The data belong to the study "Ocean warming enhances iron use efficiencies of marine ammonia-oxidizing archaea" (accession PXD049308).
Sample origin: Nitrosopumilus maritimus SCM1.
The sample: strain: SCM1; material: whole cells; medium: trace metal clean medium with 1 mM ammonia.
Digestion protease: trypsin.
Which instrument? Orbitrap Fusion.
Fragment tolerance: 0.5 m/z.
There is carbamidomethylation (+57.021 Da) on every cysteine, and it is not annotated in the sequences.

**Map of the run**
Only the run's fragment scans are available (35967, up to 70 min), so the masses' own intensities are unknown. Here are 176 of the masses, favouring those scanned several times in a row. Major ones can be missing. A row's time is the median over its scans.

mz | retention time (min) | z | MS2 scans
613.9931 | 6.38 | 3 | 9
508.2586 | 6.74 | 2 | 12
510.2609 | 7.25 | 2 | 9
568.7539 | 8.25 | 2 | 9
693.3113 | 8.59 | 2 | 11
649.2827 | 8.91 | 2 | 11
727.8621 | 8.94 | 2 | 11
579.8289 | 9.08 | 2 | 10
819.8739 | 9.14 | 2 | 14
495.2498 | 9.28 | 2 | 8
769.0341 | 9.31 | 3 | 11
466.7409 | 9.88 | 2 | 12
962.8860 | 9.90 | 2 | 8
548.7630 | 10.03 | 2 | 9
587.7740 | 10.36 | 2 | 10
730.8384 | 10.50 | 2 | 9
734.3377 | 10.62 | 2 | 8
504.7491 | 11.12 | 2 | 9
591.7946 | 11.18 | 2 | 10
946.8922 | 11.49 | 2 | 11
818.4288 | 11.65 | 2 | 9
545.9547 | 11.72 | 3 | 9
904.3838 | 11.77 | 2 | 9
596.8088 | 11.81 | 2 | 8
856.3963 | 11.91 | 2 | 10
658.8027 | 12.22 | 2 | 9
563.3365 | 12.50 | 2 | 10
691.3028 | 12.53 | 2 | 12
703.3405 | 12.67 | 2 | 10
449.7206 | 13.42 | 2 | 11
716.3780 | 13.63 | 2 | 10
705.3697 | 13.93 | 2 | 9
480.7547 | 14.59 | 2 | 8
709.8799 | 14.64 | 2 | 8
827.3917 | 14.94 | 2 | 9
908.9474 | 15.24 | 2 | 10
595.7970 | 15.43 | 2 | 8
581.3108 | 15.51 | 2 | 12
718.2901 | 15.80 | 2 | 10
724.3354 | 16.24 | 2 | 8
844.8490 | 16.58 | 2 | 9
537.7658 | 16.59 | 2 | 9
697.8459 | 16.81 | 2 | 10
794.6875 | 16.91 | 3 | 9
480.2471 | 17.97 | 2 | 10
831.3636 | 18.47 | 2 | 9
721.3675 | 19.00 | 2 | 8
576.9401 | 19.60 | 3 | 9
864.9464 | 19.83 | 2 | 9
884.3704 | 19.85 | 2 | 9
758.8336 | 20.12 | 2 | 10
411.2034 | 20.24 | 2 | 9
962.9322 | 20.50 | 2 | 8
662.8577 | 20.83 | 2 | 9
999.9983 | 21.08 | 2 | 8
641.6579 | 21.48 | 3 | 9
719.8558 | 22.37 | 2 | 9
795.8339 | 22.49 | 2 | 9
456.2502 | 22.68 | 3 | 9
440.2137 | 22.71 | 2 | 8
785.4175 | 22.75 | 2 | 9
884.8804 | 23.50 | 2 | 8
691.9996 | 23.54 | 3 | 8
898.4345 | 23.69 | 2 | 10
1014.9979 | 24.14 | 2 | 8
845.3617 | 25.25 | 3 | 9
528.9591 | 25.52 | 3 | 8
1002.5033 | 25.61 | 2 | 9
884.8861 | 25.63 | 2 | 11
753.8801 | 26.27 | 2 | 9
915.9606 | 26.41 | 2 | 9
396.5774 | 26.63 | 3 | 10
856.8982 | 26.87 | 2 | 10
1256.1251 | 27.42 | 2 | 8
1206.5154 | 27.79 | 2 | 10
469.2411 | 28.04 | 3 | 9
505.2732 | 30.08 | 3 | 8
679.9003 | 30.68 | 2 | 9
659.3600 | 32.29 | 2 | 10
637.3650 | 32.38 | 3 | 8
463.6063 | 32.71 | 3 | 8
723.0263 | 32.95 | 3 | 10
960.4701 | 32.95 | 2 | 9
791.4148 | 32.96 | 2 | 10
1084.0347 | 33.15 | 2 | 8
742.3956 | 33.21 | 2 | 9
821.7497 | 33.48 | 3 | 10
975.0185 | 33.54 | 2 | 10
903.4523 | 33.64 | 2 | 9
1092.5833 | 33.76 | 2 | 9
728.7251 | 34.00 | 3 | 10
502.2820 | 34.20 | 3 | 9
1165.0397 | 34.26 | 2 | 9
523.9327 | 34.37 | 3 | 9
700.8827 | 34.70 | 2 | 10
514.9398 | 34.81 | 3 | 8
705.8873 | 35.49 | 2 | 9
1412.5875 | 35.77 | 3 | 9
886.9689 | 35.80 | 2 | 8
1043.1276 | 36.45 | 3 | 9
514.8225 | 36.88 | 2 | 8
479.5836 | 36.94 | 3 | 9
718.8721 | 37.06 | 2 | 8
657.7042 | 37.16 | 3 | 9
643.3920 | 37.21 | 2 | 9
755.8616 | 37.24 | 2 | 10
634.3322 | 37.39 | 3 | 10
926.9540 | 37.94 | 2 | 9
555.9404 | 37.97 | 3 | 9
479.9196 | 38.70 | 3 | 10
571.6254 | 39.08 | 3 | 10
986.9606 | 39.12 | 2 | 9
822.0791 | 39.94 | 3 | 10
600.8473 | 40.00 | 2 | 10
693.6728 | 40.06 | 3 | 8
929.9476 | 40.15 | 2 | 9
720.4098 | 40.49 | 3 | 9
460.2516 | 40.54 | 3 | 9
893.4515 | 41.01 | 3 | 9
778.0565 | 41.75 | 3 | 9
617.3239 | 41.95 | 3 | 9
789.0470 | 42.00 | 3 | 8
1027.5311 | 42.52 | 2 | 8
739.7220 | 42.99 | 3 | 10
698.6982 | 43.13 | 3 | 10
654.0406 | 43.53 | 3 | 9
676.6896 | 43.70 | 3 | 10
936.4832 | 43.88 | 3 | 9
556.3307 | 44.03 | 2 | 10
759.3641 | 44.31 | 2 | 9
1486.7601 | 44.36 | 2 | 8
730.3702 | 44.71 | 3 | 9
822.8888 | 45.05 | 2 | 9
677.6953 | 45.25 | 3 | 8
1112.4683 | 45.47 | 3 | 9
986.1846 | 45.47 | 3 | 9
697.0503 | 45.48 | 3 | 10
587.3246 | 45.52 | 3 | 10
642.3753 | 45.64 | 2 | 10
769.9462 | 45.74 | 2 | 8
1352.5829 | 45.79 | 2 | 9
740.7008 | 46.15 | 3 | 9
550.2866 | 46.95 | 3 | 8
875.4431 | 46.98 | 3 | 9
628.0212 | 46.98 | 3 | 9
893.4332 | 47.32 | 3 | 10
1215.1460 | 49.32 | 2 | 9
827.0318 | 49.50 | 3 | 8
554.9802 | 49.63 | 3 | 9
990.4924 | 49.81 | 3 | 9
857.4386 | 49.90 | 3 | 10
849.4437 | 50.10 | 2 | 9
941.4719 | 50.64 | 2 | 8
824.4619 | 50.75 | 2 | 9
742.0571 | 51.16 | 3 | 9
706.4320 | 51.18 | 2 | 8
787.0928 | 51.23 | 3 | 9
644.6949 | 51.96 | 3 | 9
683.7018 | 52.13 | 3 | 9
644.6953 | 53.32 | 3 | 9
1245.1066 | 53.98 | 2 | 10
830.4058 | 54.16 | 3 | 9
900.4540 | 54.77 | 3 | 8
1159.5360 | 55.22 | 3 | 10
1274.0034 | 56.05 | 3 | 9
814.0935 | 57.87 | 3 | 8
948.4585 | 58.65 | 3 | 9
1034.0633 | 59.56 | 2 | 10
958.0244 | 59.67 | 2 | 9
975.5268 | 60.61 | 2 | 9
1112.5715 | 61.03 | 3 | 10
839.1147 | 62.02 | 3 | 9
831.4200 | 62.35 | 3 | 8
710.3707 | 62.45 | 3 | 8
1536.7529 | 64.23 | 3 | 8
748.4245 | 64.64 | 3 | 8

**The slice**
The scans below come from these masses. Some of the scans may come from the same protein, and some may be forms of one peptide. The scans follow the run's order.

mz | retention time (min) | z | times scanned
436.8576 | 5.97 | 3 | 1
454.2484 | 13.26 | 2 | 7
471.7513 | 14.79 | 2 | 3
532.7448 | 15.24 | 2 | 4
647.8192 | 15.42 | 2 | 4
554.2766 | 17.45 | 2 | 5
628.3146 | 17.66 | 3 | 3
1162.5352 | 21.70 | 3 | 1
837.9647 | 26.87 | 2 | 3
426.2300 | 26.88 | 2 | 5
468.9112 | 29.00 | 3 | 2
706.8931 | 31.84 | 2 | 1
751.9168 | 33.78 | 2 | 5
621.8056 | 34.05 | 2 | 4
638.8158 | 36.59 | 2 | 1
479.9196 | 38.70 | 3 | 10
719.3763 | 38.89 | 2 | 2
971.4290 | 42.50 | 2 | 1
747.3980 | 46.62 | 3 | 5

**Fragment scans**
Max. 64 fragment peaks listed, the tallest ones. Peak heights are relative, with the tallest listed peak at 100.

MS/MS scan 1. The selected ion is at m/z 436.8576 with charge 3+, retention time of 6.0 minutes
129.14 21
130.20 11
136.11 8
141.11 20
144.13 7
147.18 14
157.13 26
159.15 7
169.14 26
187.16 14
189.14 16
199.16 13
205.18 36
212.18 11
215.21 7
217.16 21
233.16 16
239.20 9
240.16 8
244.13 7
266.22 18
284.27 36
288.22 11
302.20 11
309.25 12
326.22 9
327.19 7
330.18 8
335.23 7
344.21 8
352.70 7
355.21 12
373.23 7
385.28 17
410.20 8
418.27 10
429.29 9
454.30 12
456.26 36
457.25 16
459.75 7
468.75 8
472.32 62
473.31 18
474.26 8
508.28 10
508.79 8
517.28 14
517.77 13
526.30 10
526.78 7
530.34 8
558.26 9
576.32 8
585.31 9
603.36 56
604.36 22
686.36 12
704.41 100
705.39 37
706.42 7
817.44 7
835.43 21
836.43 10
Interpretation: EGADTMTMSTHK
Confidence: 99%
Other contenders: none close
Annotation:
* 129.14 = y1-H2O
* 147.18 = y1
* 159.15 = a2
* 169.14 = b2-H2O
* 187.16 = b2
* 266.22 = y2-H2O
* 284.27 = y2
* 302.20 = y5++
* 352.70 = y6++
* 355.21 = b4-H2O
* 373.23 = b4
* 385.28 = y3
* 418.27 = y7++
* 456.26 = b5-H2O
* 459.75 = y8-H2O++
* 468.75 = y8++
* 472.32 = y4
* 473.31 = y4 isotope
* 526.30 = y9++
* 585.31 = y5-H2O
* 603.36 = y5
* 604.36 = y5 isotope
* 704.41 = y6
* 705.39 = y6 isotope
* 817.44 = y7-H2O
* 835.43 = y7
* 836.43 = y7 isotope

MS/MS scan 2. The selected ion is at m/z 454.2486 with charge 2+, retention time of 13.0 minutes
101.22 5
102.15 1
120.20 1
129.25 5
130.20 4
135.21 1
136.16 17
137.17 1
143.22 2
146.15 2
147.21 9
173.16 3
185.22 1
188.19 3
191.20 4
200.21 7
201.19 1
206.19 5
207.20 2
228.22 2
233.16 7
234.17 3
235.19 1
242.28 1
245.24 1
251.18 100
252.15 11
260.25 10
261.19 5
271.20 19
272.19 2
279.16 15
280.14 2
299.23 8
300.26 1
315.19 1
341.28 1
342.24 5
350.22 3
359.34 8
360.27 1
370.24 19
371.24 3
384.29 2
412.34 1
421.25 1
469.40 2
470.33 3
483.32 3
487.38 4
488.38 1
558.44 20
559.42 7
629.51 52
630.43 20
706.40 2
Interpretation: DYAAQVIK
Confidence: 99%
Other contenders: none close
Annotation:
* 129.25 = y1-H2O
* 136.16 = Y immonium
* 147.21 = y1
* 251.18 = a2
* 260.25 = y2
* 279.16 = b2
* 342.24 = y3-NH3
* 350.22 = b3
* 359.34 = y3
* 360.27 = y3 isotope
* 470.33 = y4-NH3
* 487.38 = y4
* 488.38 = y4 isotope
* 558.44 = y5
* 559.42 = y5 isotope
* 629.51 = y6
* 630.43 = y6 isotope

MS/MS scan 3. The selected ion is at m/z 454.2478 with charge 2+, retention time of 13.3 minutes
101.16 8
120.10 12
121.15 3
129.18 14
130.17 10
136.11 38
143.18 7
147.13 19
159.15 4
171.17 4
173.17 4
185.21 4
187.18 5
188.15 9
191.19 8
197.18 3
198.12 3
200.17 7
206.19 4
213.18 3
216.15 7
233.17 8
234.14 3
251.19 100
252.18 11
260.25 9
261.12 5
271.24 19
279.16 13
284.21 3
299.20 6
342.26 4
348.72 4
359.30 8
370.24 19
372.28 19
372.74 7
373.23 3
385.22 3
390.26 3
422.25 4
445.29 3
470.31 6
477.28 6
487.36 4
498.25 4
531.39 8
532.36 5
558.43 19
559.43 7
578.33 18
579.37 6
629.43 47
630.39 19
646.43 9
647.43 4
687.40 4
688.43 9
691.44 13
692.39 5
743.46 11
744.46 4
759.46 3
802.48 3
The same precursor as scan 2 and at about the same time. The peaks in common include scan 2's b2, y1, y2, y3, y4, y5 and y6.
Interpretation: DYAAQVIK
Confidence: 99%
Other contenders: none close
Annotation:
* 129.18 = y1-H2O
* 136.11 = Y immonium
* 147.13 = y1
* 251.19 = a2
* 260.25 = y2
* 279.16 = b2
* 342.26 = y3-NH3
* 359.30 = y3
* 470.31 = y4-NH3
* 487.36 = y4
* 558.43 = y5
* 559.43 = y5 isotope
* 629.43 = y6
* 630.39 = y6 isotope
* 743.46 = b7-H2O

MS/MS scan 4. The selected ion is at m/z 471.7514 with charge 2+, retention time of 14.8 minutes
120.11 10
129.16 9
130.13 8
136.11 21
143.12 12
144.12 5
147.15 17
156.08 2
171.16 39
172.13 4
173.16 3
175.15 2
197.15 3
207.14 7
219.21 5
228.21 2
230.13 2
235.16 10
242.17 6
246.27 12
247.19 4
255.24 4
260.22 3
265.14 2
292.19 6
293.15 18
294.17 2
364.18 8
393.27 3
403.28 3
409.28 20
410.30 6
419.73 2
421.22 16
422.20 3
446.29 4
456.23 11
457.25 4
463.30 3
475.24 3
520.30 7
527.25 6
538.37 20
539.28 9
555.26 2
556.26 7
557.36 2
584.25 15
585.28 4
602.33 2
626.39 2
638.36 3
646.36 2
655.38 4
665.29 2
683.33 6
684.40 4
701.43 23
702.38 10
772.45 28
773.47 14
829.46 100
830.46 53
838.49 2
Interpretation: LGAYEYVK
Confidence: 99%
Other contenders: none close
Annotation:
* 129.16 = y1-H2O
* 136.11 = Y immonium
* 143.12 = a2
* 147.15 = y1
* 171.16 = b2
* 228.21 = y2-H2O
* 242.17 = b3
* 246.27 = y2
* 409.28 = y3
* 410.30 = y3 isotope
* 520.30 = y4-H2O
* 538.37 = y4
* 539.28 = y4 isotope
* 683.33 = y5-H2O
* 701.43 = y5
* 702.38 = y5 isotope
* 772.45 = y6
* 773.47 = y6 isotope
* 829.46 = y7
* 830.46 = y7 isotope

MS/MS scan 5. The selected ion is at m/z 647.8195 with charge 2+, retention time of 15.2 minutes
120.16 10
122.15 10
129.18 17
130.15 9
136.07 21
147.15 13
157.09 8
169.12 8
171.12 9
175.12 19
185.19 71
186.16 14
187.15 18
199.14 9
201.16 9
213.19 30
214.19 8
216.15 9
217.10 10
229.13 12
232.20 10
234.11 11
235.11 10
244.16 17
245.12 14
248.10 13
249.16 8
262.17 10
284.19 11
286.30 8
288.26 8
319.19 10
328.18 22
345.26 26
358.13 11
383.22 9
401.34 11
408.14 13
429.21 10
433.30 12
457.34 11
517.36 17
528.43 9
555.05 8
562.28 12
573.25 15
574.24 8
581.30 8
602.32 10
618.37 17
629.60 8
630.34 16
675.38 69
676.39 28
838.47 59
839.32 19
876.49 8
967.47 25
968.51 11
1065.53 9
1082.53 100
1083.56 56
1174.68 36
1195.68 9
Interpretation: VIDEYGTGDIGR
Confidence: 99%
Other contenders: none close
Annotation:
* 136.07 = Y immonium
* 157.09 = y1-H2O
* 175.12 = y1
* 185.19 = a2
* 213.19 = b2
* 232.20 = y2
* 328.18 = b3
* 345.26 = y3
* 429.21 = a4
* 457.34 = b4
* 517.36 = y5
* 602.32 = b5-H2O
* 618.37 = y6
* 675.38 = y7
* 676.39 = y7 isotope
* 838.47 = y8
* 839.32 = y8 isotope
* 967.47 = y9
* 968.51 = y9 isotope
* 1082.53 = y10
* 1083.56 = y10 isotope
* 1195.68 = y11

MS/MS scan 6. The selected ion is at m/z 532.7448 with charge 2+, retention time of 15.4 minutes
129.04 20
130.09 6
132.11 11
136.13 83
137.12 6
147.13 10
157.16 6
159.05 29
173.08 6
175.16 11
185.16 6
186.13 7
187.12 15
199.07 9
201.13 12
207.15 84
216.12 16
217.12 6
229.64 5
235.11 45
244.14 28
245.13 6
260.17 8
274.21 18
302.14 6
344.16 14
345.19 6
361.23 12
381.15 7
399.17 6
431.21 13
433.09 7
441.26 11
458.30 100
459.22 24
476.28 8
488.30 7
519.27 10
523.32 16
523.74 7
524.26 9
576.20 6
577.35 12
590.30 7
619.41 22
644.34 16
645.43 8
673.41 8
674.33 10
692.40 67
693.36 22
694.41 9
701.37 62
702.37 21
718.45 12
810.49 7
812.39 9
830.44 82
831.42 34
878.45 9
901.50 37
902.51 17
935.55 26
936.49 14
Interpretation: YAEGWPGER
Confidence: 99%
Other contenders: none close
Annotation:
* 157.16 = y1-H2O
* 159.05 = W immonium
* 175.16 = y1
* 207.15 = a2
* 229.64 = y4++
* 235.11 = b2
* 344.16 = y3-NH3
* 361.23 = y3
* 441.26 = y4-NH3
* 458.30 = y4
* 459.22 = y4 isotope
* 523.74 = precursor-H2O++
* 590.30 = b5-NH3
* 644.34 = y5
* 645.43 = y5 isotope
* 701.37 = y6
* 702.37 = y6 isotope
* 812.39 = y7-H2O
* 830.44 = y7
* 831.42 = y7 isotope
* 901.50 = y8
* 902.51 = y8 isotope

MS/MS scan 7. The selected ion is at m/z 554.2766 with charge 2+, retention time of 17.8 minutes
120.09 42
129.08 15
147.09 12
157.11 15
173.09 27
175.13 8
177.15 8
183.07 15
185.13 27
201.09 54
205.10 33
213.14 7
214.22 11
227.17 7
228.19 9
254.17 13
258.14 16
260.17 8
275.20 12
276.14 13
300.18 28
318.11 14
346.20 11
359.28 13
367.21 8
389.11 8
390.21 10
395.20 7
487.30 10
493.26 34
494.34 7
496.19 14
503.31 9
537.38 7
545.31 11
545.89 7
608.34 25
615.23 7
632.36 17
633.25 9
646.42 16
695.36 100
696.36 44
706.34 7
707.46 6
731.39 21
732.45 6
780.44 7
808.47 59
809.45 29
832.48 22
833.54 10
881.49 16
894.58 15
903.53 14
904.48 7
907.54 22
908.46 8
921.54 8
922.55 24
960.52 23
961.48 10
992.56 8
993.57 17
Interpretation: EAVISDFGNR
Confidence: 99%
Other contenders: none close
Annotation:
* 120.09 = F immonium
* 157.11 = y1-H2O
* 173.09 = a2
* 175.13 = y1
* 183.07 = b2-H2O
* 201.09 = b2
* 300.18 = b3
* 346.20 = y3
* 395.20 = b4-H2O
* 493.26 = y4
* 494.34 = y4 isotope
* 545.31 = precursor-H2O++
* 608.34 = y5
* 615.23 = b6
* 695.36 = y6
* 696.36 = y6 isotope
* 808.47 = y7
* 809.45 = y7 isotope
* 907.54 = y8
* 908.46 = y8 isotope
* 960.52 = y9-H2O

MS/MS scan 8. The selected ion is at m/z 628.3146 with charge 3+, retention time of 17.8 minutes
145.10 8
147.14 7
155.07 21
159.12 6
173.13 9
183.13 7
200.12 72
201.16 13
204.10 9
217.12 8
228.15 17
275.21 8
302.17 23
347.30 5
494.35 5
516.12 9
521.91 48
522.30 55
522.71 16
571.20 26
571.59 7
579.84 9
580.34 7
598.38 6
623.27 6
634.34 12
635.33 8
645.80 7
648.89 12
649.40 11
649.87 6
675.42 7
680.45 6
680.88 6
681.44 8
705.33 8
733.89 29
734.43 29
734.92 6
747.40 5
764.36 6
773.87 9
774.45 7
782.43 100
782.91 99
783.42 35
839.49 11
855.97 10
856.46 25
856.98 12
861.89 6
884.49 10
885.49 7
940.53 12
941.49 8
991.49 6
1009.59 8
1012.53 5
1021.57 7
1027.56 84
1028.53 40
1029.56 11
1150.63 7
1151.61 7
Interpretation: ATFPGLTSSHHINNMAGK
Confidence: 99%
Other contenders: none close
Annotation:
* 145.10 = a2
* 147.14 = y1
* 155.07 = b2-H2O
* 173.13 = b2
* 204.10 = y2
* 275.21 = y3
* 302.17 = b3-H2O
* 522.30 = y15+++
* 571.20 = y16+++
* 579.84 = b17+++
* 598.38 = y11++
* 634.34 = y6
* 648.89 = y12++
* 705.33 = y13++
* 733.89 = y14++
* 747.40 = y7
* 782.43 = y15++
* 855.97 = y16++
* 884.49 = y8
* 885.49 = y8 isotope
* 1021.57 = y9

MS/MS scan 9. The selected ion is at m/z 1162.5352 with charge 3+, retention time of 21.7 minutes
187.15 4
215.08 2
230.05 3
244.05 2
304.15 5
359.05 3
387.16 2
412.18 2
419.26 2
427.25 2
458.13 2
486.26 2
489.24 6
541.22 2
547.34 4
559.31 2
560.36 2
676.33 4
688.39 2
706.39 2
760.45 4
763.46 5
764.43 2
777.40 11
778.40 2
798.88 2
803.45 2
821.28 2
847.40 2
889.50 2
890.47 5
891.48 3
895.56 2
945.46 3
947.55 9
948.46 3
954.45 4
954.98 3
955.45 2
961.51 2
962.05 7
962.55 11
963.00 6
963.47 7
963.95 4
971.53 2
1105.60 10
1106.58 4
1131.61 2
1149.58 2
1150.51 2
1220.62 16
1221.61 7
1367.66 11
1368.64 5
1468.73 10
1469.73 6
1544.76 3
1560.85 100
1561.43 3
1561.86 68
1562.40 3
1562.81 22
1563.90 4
Interpretation: YAEGWPGERVYAGCIYIDDVEFECM[Oxidation]KLAK
Confidence: 30%
Other contenders: none close
Annotation:
* 676.33 = a6
* 890.47 = b8
* 891.48 = b8 isotope
* 895.56 = y7
* 945.46 = y15++
* 1220.62 = y20++
* 1367.66 = y11-H2O

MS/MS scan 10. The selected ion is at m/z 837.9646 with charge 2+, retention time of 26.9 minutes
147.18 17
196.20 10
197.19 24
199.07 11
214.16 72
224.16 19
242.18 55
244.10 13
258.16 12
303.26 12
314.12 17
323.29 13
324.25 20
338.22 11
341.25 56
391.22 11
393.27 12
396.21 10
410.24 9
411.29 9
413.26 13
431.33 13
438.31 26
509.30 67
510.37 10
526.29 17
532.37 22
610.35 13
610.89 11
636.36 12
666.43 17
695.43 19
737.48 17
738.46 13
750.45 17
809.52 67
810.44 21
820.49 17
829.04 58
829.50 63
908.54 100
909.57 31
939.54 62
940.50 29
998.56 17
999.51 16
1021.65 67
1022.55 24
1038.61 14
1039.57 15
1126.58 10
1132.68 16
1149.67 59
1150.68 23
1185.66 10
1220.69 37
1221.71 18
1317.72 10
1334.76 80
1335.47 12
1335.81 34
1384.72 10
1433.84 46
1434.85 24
Interpretation: QLVNAQIVNYTQGVK
Confidence: 99%
Other contenders: none close
Annotation:
* 147.18 = y1
* 214.16 = a2
* 224.16 = b2-H2O
* 242.18 = b2
* 303.26 = y3
* 323.29 = b3-H2O
* 324.25 = b3-NH3
* 341.25 = b3
* 413.26 = y4-H2O
* 431.33 = y4
* 438.31 = b4-NH3
* 509.30 = b5-NH3
* 510.37 = b5-NH3 isotope
* 526.29 = b5
* 532.37 = y5
* 610.89 = y11++
* 636.36 = b6-H2O
* 695.43 = y6
* 750.45 = b7-NH3
* 809.52 = y7
* 810.44 = y7 isotope
* 829.04 = precursor-H2O++
* 908.54 = y8
* 909.57 = y8 isotope
* 1021.65 = y9
* 1022.55 = y9 isotope
* 1126.58 = b10-NH3
* 1132.68 = y10-NH3
* 1149.67 = y10
* 1150.68 = y10 isotope
* 1220.69 = y11
* 1221.71 = y11 isotope
* 1317.72 = y12-NH3
* 1334.76 = y12
* 1433.84 = y13
* 1434.85 = y13 isotope

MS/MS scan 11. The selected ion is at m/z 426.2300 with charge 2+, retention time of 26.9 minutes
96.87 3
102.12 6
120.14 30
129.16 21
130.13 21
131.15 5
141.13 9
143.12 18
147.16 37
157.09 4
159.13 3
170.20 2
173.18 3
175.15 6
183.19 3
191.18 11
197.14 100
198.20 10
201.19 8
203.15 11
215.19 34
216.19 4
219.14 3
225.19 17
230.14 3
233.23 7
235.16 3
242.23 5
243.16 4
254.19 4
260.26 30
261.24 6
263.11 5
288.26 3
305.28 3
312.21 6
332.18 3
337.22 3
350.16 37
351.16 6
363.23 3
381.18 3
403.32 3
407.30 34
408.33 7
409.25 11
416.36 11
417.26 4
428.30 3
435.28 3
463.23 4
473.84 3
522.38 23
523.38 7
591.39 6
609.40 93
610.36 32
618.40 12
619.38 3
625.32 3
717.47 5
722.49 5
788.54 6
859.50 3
Interpretation: ELSDFLK
Confidence: 99%
Other contenders: none close
Annotation:
* 102.12 = a1
* 120.14 = F immonium
* 129.16 = y1-H2O
* 130.13 = y1-NH3
* 147.16 = y1
* 215.19 = a2
* 225.19 = b2-H2O
* 242.23 = y2-H2O
* 260.26 = y2
* 312.21 = b3-H2O
* 407.30 = y3
* 408.33 = y3 isotope
* 522.38 = y4
* 523.38 = y4 isotope
* 591.39 = y5-H2O
* 609.40 = y5
* 610.36 = y5 isotope
* 722.49 = y6

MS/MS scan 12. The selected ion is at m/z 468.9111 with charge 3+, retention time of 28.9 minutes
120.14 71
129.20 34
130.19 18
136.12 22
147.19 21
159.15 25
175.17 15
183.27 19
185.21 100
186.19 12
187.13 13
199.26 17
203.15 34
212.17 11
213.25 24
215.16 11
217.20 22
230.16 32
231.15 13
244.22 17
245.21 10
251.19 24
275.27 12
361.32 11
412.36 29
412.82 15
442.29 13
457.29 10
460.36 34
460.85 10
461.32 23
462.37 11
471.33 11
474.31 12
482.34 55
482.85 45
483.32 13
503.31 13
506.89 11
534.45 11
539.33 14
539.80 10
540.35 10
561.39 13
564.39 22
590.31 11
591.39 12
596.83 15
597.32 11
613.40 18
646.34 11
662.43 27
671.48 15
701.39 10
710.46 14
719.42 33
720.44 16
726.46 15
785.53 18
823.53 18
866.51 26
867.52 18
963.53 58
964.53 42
Interpretation: LVDNPFEEWKK
Confidence: 99%
Other contenders: none close
Annotation:
* 120.14 = F immonium
* 129.20 = y1-H2O
* 147.19 = y1
* 159.15 = W immonium
* 185.21 = a2
* 213.25 = b2
* 275.27 = y2
* 442.29 = b4
* 461.32 = y3
* 482.34 = y7++
* 539.33 = b5 or y8++
* 590.31 = y4
* 596.83 = y9++
* 646.34 = y10++
* 719.42 = y5
* 720.44 = y5 isotope
* 866.51 = y6
* 867.52 = y6 isotope
* 963.53 = y7
* 964.53 = y7 isotope

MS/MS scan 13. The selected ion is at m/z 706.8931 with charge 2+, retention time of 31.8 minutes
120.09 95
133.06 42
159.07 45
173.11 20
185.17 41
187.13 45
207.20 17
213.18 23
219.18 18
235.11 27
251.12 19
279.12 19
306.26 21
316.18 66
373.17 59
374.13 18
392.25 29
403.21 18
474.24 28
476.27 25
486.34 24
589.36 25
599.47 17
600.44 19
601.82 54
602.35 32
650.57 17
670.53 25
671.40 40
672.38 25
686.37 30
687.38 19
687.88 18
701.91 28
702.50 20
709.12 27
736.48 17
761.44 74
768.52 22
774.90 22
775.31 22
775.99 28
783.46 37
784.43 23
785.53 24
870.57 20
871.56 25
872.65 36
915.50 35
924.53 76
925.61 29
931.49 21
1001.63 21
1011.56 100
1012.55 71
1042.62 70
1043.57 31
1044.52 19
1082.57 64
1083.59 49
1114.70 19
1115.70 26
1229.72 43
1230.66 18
Interpretation: DALNESIAIIPTR
Confidence: 90%
Other contenders: none close
Annotation:
* 159.07 = a2
* 187.13 = b2
* 373.17 = y3
* 374.13 = y3 isotope
* 392.25 = y7++
* 486.34 = y4
* 599.47 = y5
* 670.53 = y6
* 783.46 = y7
* 784.43 = y7 isotope
* 870.57 = y8

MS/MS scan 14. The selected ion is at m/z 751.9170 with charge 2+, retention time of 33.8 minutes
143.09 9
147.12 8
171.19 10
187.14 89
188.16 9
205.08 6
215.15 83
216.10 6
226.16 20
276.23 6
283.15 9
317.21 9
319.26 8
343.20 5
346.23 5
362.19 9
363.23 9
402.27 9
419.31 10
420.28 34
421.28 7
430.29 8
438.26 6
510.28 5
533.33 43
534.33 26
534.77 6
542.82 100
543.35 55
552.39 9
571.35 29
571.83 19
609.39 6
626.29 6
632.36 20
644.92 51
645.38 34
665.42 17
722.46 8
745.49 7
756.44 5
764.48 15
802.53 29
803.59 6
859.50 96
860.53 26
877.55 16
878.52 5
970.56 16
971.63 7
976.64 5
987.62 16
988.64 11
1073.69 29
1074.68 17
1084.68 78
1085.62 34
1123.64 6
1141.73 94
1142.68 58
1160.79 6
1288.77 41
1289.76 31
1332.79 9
Interpretation: TLFGPQGGLVLGSEK
Confidence: 99%
Other contenders: none close
Annotation:
* 147.12 = y1
* 187.14 = a2
* 215.15 = b2
* 276.23 = y2
* 346.23 = y3-NH3
* 362.19 = b3
* 363.23 = y3
* 419.31 = b4
* 420.28 = y4
* 421.28 = y4 isotope
* 430.29 = y9++
* 533.33 = y5
* 542.82 = y11++
* 571.35 = y12++
* 626.29 = b6-H2O
* 632.36 = y6
* 644.92 = y13++
* 745.49 = y7
* 802.53 = y8
* 803.59 = y8 isotope
* 859.50 = y9
* 860.53 = y9 isotope
* 970.56 = b10
* 971.63 = b10 isotope
* 987.62 = y10
* 988.64 = y10 isotope
* 1084.68 = y11
* 1085.62 = y11 isotope
* 1141.73 = y12
* 1142.68 = y12 isotope
* 1288.77 = y13
* 1289.76 = y13 isotope

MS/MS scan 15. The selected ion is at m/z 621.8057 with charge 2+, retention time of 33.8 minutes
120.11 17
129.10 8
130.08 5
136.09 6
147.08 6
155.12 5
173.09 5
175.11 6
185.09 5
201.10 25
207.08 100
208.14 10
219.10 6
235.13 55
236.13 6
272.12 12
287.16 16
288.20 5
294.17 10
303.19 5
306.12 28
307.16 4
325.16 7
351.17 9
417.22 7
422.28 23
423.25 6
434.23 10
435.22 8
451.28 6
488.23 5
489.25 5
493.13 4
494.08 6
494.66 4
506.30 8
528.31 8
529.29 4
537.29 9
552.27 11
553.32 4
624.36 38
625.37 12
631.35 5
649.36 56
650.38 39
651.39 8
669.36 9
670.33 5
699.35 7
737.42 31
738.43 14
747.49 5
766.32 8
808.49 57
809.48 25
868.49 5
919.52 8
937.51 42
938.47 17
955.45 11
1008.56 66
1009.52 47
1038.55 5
Interpretation: SFAEALSDAGFK
Confidence: 99%
Other contenders: none close
Annotation:
* 120.11 = F immonium
* 129.10 = y1-H2O
* 147.08 = y1
* 207.08 = a2
* 235.13 = b2
* 294.17 = y2
* 306.12 = b3
* 351.17 = y3
* 417.22 = b4-H2O
* 422.28 = y4
* 423.25 = y4 isotope
* 435.22 = b4
* 488.23 = b5-H2O
* 506.30 = b5
* 537.29 = y5
* 624.36 = y6
* 625.37 = y6 isotope
* 737.42 = y7
* 738.43 = y7 isotope
* 808.49 = y8
* 809.48 = y8 isotope
* 919.52 = y9-H2O
* 937.51 = y9
* 938.47 = y9 isotope
* 1008.56 = y10
* 1009.52 = y10 isotope

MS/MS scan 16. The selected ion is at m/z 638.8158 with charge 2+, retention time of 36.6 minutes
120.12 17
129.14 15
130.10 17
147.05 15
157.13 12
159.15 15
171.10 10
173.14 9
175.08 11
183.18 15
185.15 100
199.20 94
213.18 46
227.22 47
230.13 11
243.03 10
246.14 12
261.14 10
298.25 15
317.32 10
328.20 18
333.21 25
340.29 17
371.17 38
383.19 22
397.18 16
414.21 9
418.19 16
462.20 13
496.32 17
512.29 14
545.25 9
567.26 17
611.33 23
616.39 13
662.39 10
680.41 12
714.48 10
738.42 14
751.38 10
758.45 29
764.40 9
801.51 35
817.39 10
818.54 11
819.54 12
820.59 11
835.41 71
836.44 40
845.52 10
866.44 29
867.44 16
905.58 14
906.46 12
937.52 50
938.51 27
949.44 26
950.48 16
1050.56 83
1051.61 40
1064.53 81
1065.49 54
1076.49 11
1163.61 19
Compared with scan 12, this peptide measures about 128.09 Da lighter. The peaks in common include scan 12's b2 and y1. Shifted by that mass, divided by the ion's charge: that scan's y3 to 333.21 (y2 here), y4 to 462.20 (y3 here), y6 to 738.42 (y5 here), y7 to 835.41 (y6 here), y7++ to 418.19 (y6++ here).
Interpretation: LVDNPFEEWK
Confidence: 99%
Other contenders: none close
Annotation:
* 120.12 = F immonium
* 129.14 = y1-H2O
* 130.10 = y1-NH3
* 147.05 = y1
* 159.15 = W immonium
* 185.15 = a2
* 213.18 = b2
* 328.20 = b3
* 333.21 = y2
* 414.21 = a4
* 418.19 = y6++
* 462.20 = y3
* 738.42 = y5
* 817.39 = y6-H2O
* 835.41 = y6
* 836.44 = y6 isotope
* 949.44 = y7
* 950.48 = y7 isotope
* 1064.53 = y8
* 1065.49 = y8 isotope
* 1163.61 = y9

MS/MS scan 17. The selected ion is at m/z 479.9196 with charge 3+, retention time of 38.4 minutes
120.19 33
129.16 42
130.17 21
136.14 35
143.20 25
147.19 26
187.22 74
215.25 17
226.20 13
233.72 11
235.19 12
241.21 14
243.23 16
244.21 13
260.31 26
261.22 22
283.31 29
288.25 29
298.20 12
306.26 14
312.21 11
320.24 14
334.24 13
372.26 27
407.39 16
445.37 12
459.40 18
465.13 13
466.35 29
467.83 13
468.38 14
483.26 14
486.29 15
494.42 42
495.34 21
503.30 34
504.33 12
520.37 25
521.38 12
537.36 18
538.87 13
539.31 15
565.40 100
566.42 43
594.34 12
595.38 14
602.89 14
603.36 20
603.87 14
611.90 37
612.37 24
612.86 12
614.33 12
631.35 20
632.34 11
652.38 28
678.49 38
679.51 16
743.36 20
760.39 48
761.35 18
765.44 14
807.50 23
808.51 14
Interpretation: KNEMQEIASFIK
Confidence: 99%
Other contenders: none close
Annotation:
* 120.19 = F immonium
* 129.16 = y1-H2O
* 147.19 = y1
* 215.25 = a2
* 226.20 = b2-NH3
* 243.23 = b2
* 260.31 = y2
* 372.26 = b3
* 407.39 = y3
* 468.38 = y8++
* 486.29 = b4-NH3
* 494.42 = y4
* 503.30 = b4
* 504.33 = b4 isotope
* 565.40 = y5
* 566.42 = y5 isotope
* 603.36 = a5
* 614.33 = b5-NH3
* 631.35 = b5
* 678.49 = y6
* 679.51 = y6 isotope
* 760.39 = b6
* 761.35 = b6 isotope
* 807.50 = y7
* 808.51 = y7 isotope

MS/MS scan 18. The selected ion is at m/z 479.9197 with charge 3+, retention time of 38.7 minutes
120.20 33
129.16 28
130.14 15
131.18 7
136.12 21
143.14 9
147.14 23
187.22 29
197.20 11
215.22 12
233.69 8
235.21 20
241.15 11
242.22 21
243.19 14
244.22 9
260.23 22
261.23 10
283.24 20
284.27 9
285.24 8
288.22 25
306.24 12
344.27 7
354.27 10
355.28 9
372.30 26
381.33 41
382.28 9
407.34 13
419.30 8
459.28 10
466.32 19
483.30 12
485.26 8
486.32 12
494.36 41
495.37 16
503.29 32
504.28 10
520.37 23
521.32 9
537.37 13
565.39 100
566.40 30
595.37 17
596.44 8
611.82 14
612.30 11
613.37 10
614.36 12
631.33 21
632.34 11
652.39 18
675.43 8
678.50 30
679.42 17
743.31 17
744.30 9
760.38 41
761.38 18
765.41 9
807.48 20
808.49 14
The same precursor as scan 17 and at about the same time. The peaks in common include that scan's b6, y1, y2, y3, y4, y5, y6 and y7.
Interpretation: KNEMQEIASFIK
Confidence: 99%
Other contenders: none close
Annotation:
* 120.20 = F immonium
* 129.16 = y1-H2O
* 147.14 = y1
* 215.22 = a2
* 242.22 = y2-H2O
* 260.23 = y2
* 283.24 = y5++
* 344.27 = a3
* 354.27 = b3-H2O
* 407.34 = y3
* 485.26 = b4-H2O
* 494.36 = y4
* 495.37 = y4 isotope
* 503.29 = b4
* 504.28 = b4 isotope
* 565.39 = y5
* 566.40 = y5 isotope
* 631.33 = b5
* 632.34 = b5 isotope
* 678.50 = y6
* 679.42 = y6 isotope
* 760.38 = b6
* 761.38 = b6 isotope
* 807.48 = y7
* 808.49 = y7 isotope

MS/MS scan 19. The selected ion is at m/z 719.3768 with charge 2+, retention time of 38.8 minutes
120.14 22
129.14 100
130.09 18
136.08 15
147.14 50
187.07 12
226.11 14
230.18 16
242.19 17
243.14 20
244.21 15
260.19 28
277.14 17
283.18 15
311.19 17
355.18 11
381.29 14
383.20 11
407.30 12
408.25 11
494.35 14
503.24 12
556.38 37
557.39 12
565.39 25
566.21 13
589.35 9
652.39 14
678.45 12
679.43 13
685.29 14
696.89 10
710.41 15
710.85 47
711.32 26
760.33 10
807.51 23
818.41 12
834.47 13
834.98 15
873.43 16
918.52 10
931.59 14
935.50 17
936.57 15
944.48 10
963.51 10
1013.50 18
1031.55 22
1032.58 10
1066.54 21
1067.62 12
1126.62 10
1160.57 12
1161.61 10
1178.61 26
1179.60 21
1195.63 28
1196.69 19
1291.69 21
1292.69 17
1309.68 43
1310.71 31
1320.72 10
The same neutral mass as scan 18, at another charge and at about the same time. Recurring here: that scan's b6, y1, y2, y3, y4, y5, y6 and y7.
Interpretation: KNEMQEIASFIK
Confidence: 99%
Other contenders: none close
Annotation:
* 120.14 = F immonium
* 129.14 = y1-H2O
* 147.14 = y1
* 226.11 = b2-NH3
* 242.19 = y2-H2O
* 243.14 = b2
* 260.19 = y2
* 355.18 = b3-NH3
* 407.30 = y3
* 494.35 = y4
* 503.24 = b4
* 565.39 = y5
* 678.45 = y6
* 710.85 = precursor-H2O++
* 760.33 = b6
* 807.51 = y7
* 873.43 = b7
* 918.52 = y8-NH3
* 935.50 = y8
* 944.48 = b8
* 1013.50 = b9-H2O
* 1031.55 = b9
* 1032.58 = b9 isotope
* 1066.54 = y9
* 1067.62 = y9 isotope
* 1160.57 = b10-H2O
* 1161.61 = b10-H2O isotope
* 1178.61 = b10
* 1179.60 = b10 isotope
* 1195.63 = y10
* 1196.69 = y10 isotope
* 1291.69 = b11
* 1309.68 = y11
* 1310.71 = y11 isotope

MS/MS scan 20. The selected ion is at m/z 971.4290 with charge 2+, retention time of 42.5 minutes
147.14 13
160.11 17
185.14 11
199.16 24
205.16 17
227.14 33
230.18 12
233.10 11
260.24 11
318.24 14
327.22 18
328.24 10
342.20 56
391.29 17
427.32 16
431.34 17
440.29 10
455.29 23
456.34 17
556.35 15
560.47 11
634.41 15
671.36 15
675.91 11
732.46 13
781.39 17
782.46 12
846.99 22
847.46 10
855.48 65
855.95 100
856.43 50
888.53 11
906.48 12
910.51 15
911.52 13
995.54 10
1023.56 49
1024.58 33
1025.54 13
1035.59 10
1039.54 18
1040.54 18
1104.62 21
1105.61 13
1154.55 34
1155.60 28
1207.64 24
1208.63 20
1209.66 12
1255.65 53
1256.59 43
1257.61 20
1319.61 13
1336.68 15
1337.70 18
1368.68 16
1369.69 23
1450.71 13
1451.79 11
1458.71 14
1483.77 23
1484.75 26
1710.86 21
Interpretation: MTPEDLTDEEFNEMLK
Confidence: 99%
Other contenders: none close
Annotation:
* 147.14 = y1
* 205.16 = a2
* 233.10 = b2
* 260.24 = y2
* 391.29 = y3
* 431.34 = a4
* 556.35 = b5-H2O
* 634.41 = y5
* 781.39 = y6
* 855.48 = y14++
* 910.51 = y7
* 1039.54 = y8
* 1154.55 = y9
* 1155.60 = y9 isotope
* 1255.65 = y10
* 1256.59 = y10 isotope
* 1368.68 = y11
* 1483.77 = y12
* 1484.75 = y12 isotope

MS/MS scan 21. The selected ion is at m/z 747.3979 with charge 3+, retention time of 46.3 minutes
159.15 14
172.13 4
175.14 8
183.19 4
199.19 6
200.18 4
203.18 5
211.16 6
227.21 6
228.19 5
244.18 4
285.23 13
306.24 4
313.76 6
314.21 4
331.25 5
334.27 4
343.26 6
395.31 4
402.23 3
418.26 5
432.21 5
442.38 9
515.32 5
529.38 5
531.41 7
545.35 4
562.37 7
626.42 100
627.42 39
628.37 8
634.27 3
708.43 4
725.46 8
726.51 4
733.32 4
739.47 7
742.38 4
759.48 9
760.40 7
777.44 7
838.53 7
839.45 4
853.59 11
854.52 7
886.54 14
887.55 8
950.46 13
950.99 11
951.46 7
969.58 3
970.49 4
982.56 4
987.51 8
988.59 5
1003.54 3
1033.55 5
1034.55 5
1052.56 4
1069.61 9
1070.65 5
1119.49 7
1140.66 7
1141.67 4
Interpretation: WFENSIPLIASENIPSPAVR
Confidence: 99%
Other contenders: none close
Annotation:
* 159.15 = W immonium
* 175.14 = y1
* 306.24 = a2
* 313.76 = y6++
* 334.27 = b2
* 442.38 = y4
* 529.38 = y5
* 626.42 = y6
* 739.47 = y7
* 759.48 = b6-H2O
* 777.44 = b6
* 853.59 = y8
* 854.52 = y8 isotope
* 969.58 = b8-H2O
* 970.49 = b8-NH3
* 982.56 = y9
* 987.51 = b8
* 988.59 = b8 isotope
* 1033.55 = b19++
* 1069.61 = y10
* 1070.65 = y10 isotope
* 1140.66 = y11
* 1141.67 = y11 isotope

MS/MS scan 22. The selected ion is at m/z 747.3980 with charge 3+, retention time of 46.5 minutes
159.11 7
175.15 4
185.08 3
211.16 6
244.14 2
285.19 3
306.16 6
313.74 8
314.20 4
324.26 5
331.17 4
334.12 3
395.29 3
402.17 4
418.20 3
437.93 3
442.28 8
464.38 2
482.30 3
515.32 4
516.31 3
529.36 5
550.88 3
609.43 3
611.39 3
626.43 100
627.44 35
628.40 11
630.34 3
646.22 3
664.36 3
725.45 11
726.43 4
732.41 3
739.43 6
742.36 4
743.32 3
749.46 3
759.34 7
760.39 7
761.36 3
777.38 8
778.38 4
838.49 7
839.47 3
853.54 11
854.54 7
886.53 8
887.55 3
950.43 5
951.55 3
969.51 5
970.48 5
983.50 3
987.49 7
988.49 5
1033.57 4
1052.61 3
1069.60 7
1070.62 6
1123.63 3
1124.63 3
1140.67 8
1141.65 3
Same precursor as scan 21 and at about the same time. Recurring here: that scan's y1, y4, y5, y6, y7, y8, y10 and y11.
Interpretation: WFENSIPLIASENIPSPAVR
Confidence: 99%
Other contenders: none close
Annotation:
* 175.15 = y1
* 306.16 = a2
* 334.12 = b2
* 442.28 = y4
* 529.36 = y5
* 626.43 = y6
* 664.36 = b5
* 732.41 = y14++
* 739.43 = y7
* 759.34 = b6-H2O
* 777.38 = b6
* 778.38 = b6 isotope
* 853.54 = y8
* 854.54 = y8 isotope
* 969.51 = b8-H2O
* 987.49 = b8
* 988.49 = b8 isotope
* 1033.57 = b19++
* 1069.60 = y10
* 1070.62 = y10 isotope
* 1140.67 = y11
* 1141.65 = y11 isotope

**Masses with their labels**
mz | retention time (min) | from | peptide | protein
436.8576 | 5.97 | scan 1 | EGADTMTMSTHK | glyA
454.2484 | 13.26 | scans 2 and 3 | DYAAQVIK | glyA
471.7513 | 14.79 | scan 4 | LGAYEYVK | glyA
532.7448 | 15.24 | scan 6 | YAEGWPGER | glyA
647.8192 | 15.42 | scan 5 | VIDEYGTGDIGR | MscS Mechanosensitive ion channel (A9A3W9)
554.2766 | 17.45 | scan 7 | EAVISDFGNR | glyA
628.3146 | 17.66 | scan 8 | ATFPGLTSSHHINNMAGK | glyA
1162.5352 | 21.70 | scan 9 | YAEGWPGERVYAGCIYIDDVEFECM[Oxidation]KLAK (only a guess) | glyA, if the peptide is right
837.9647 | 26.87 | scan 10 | QLVNAQIVNYTQGVK | MscS Mechanosensitive ion channel (A9A3W9)
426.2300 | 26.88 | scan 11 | ELSDFLK | glyA
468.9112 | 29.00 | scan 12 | LVDNPFEEWKK | MscS Mechanosensitive ion channel (A9A3W9)
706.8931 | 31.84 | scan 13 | DALNESIAIIPTR | MscS Mechanosensitive ion channel (A9A3W9)
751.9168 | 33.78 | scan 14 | TLFGPQGGLVLGSEK | glyA
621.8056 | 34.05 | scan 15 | SFAEALSDAGFK | glyA
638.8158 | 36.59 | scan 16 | LVDNPFEEWK | MscS Mechanosensitive ion channel (A9A3W9)
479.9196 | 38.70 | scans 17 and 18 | KNEMQEIASFIK | glyA
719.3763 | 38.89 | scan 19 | KNEMQEIASFIK | glyA
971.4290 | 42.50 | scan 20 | MTPEDLTDEEFNEMLK | MscS Mechanosensitive ion channel (A9A3W9)
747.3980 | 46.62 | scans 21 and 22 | WFENSIPLIASENIPSPAVR | glyA

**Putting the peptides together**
- Scans 1, 2, 3, 4, 6, 7, 8, 11, 14, 15, 17, 18, 19, 21 and 22: 11 peptides of Serine hydroxymethyltransferase (glyA, A9A3Y9). These scans cover residues 23-61, 193-199, 227-253, 261-278, 291-298, 302-313, 386-397 and 431-438 of its 440 residues. Scan 9 may belong here too.
- Scans 5, 10, 12, 13, 16 and 20: 6 peptides of MscS Mechanosensitive ion channel (Nmar_1773, A9A3W9). These scans cover residues 144-159, 184-194, 355-382 and 530-541 of its 547 residues.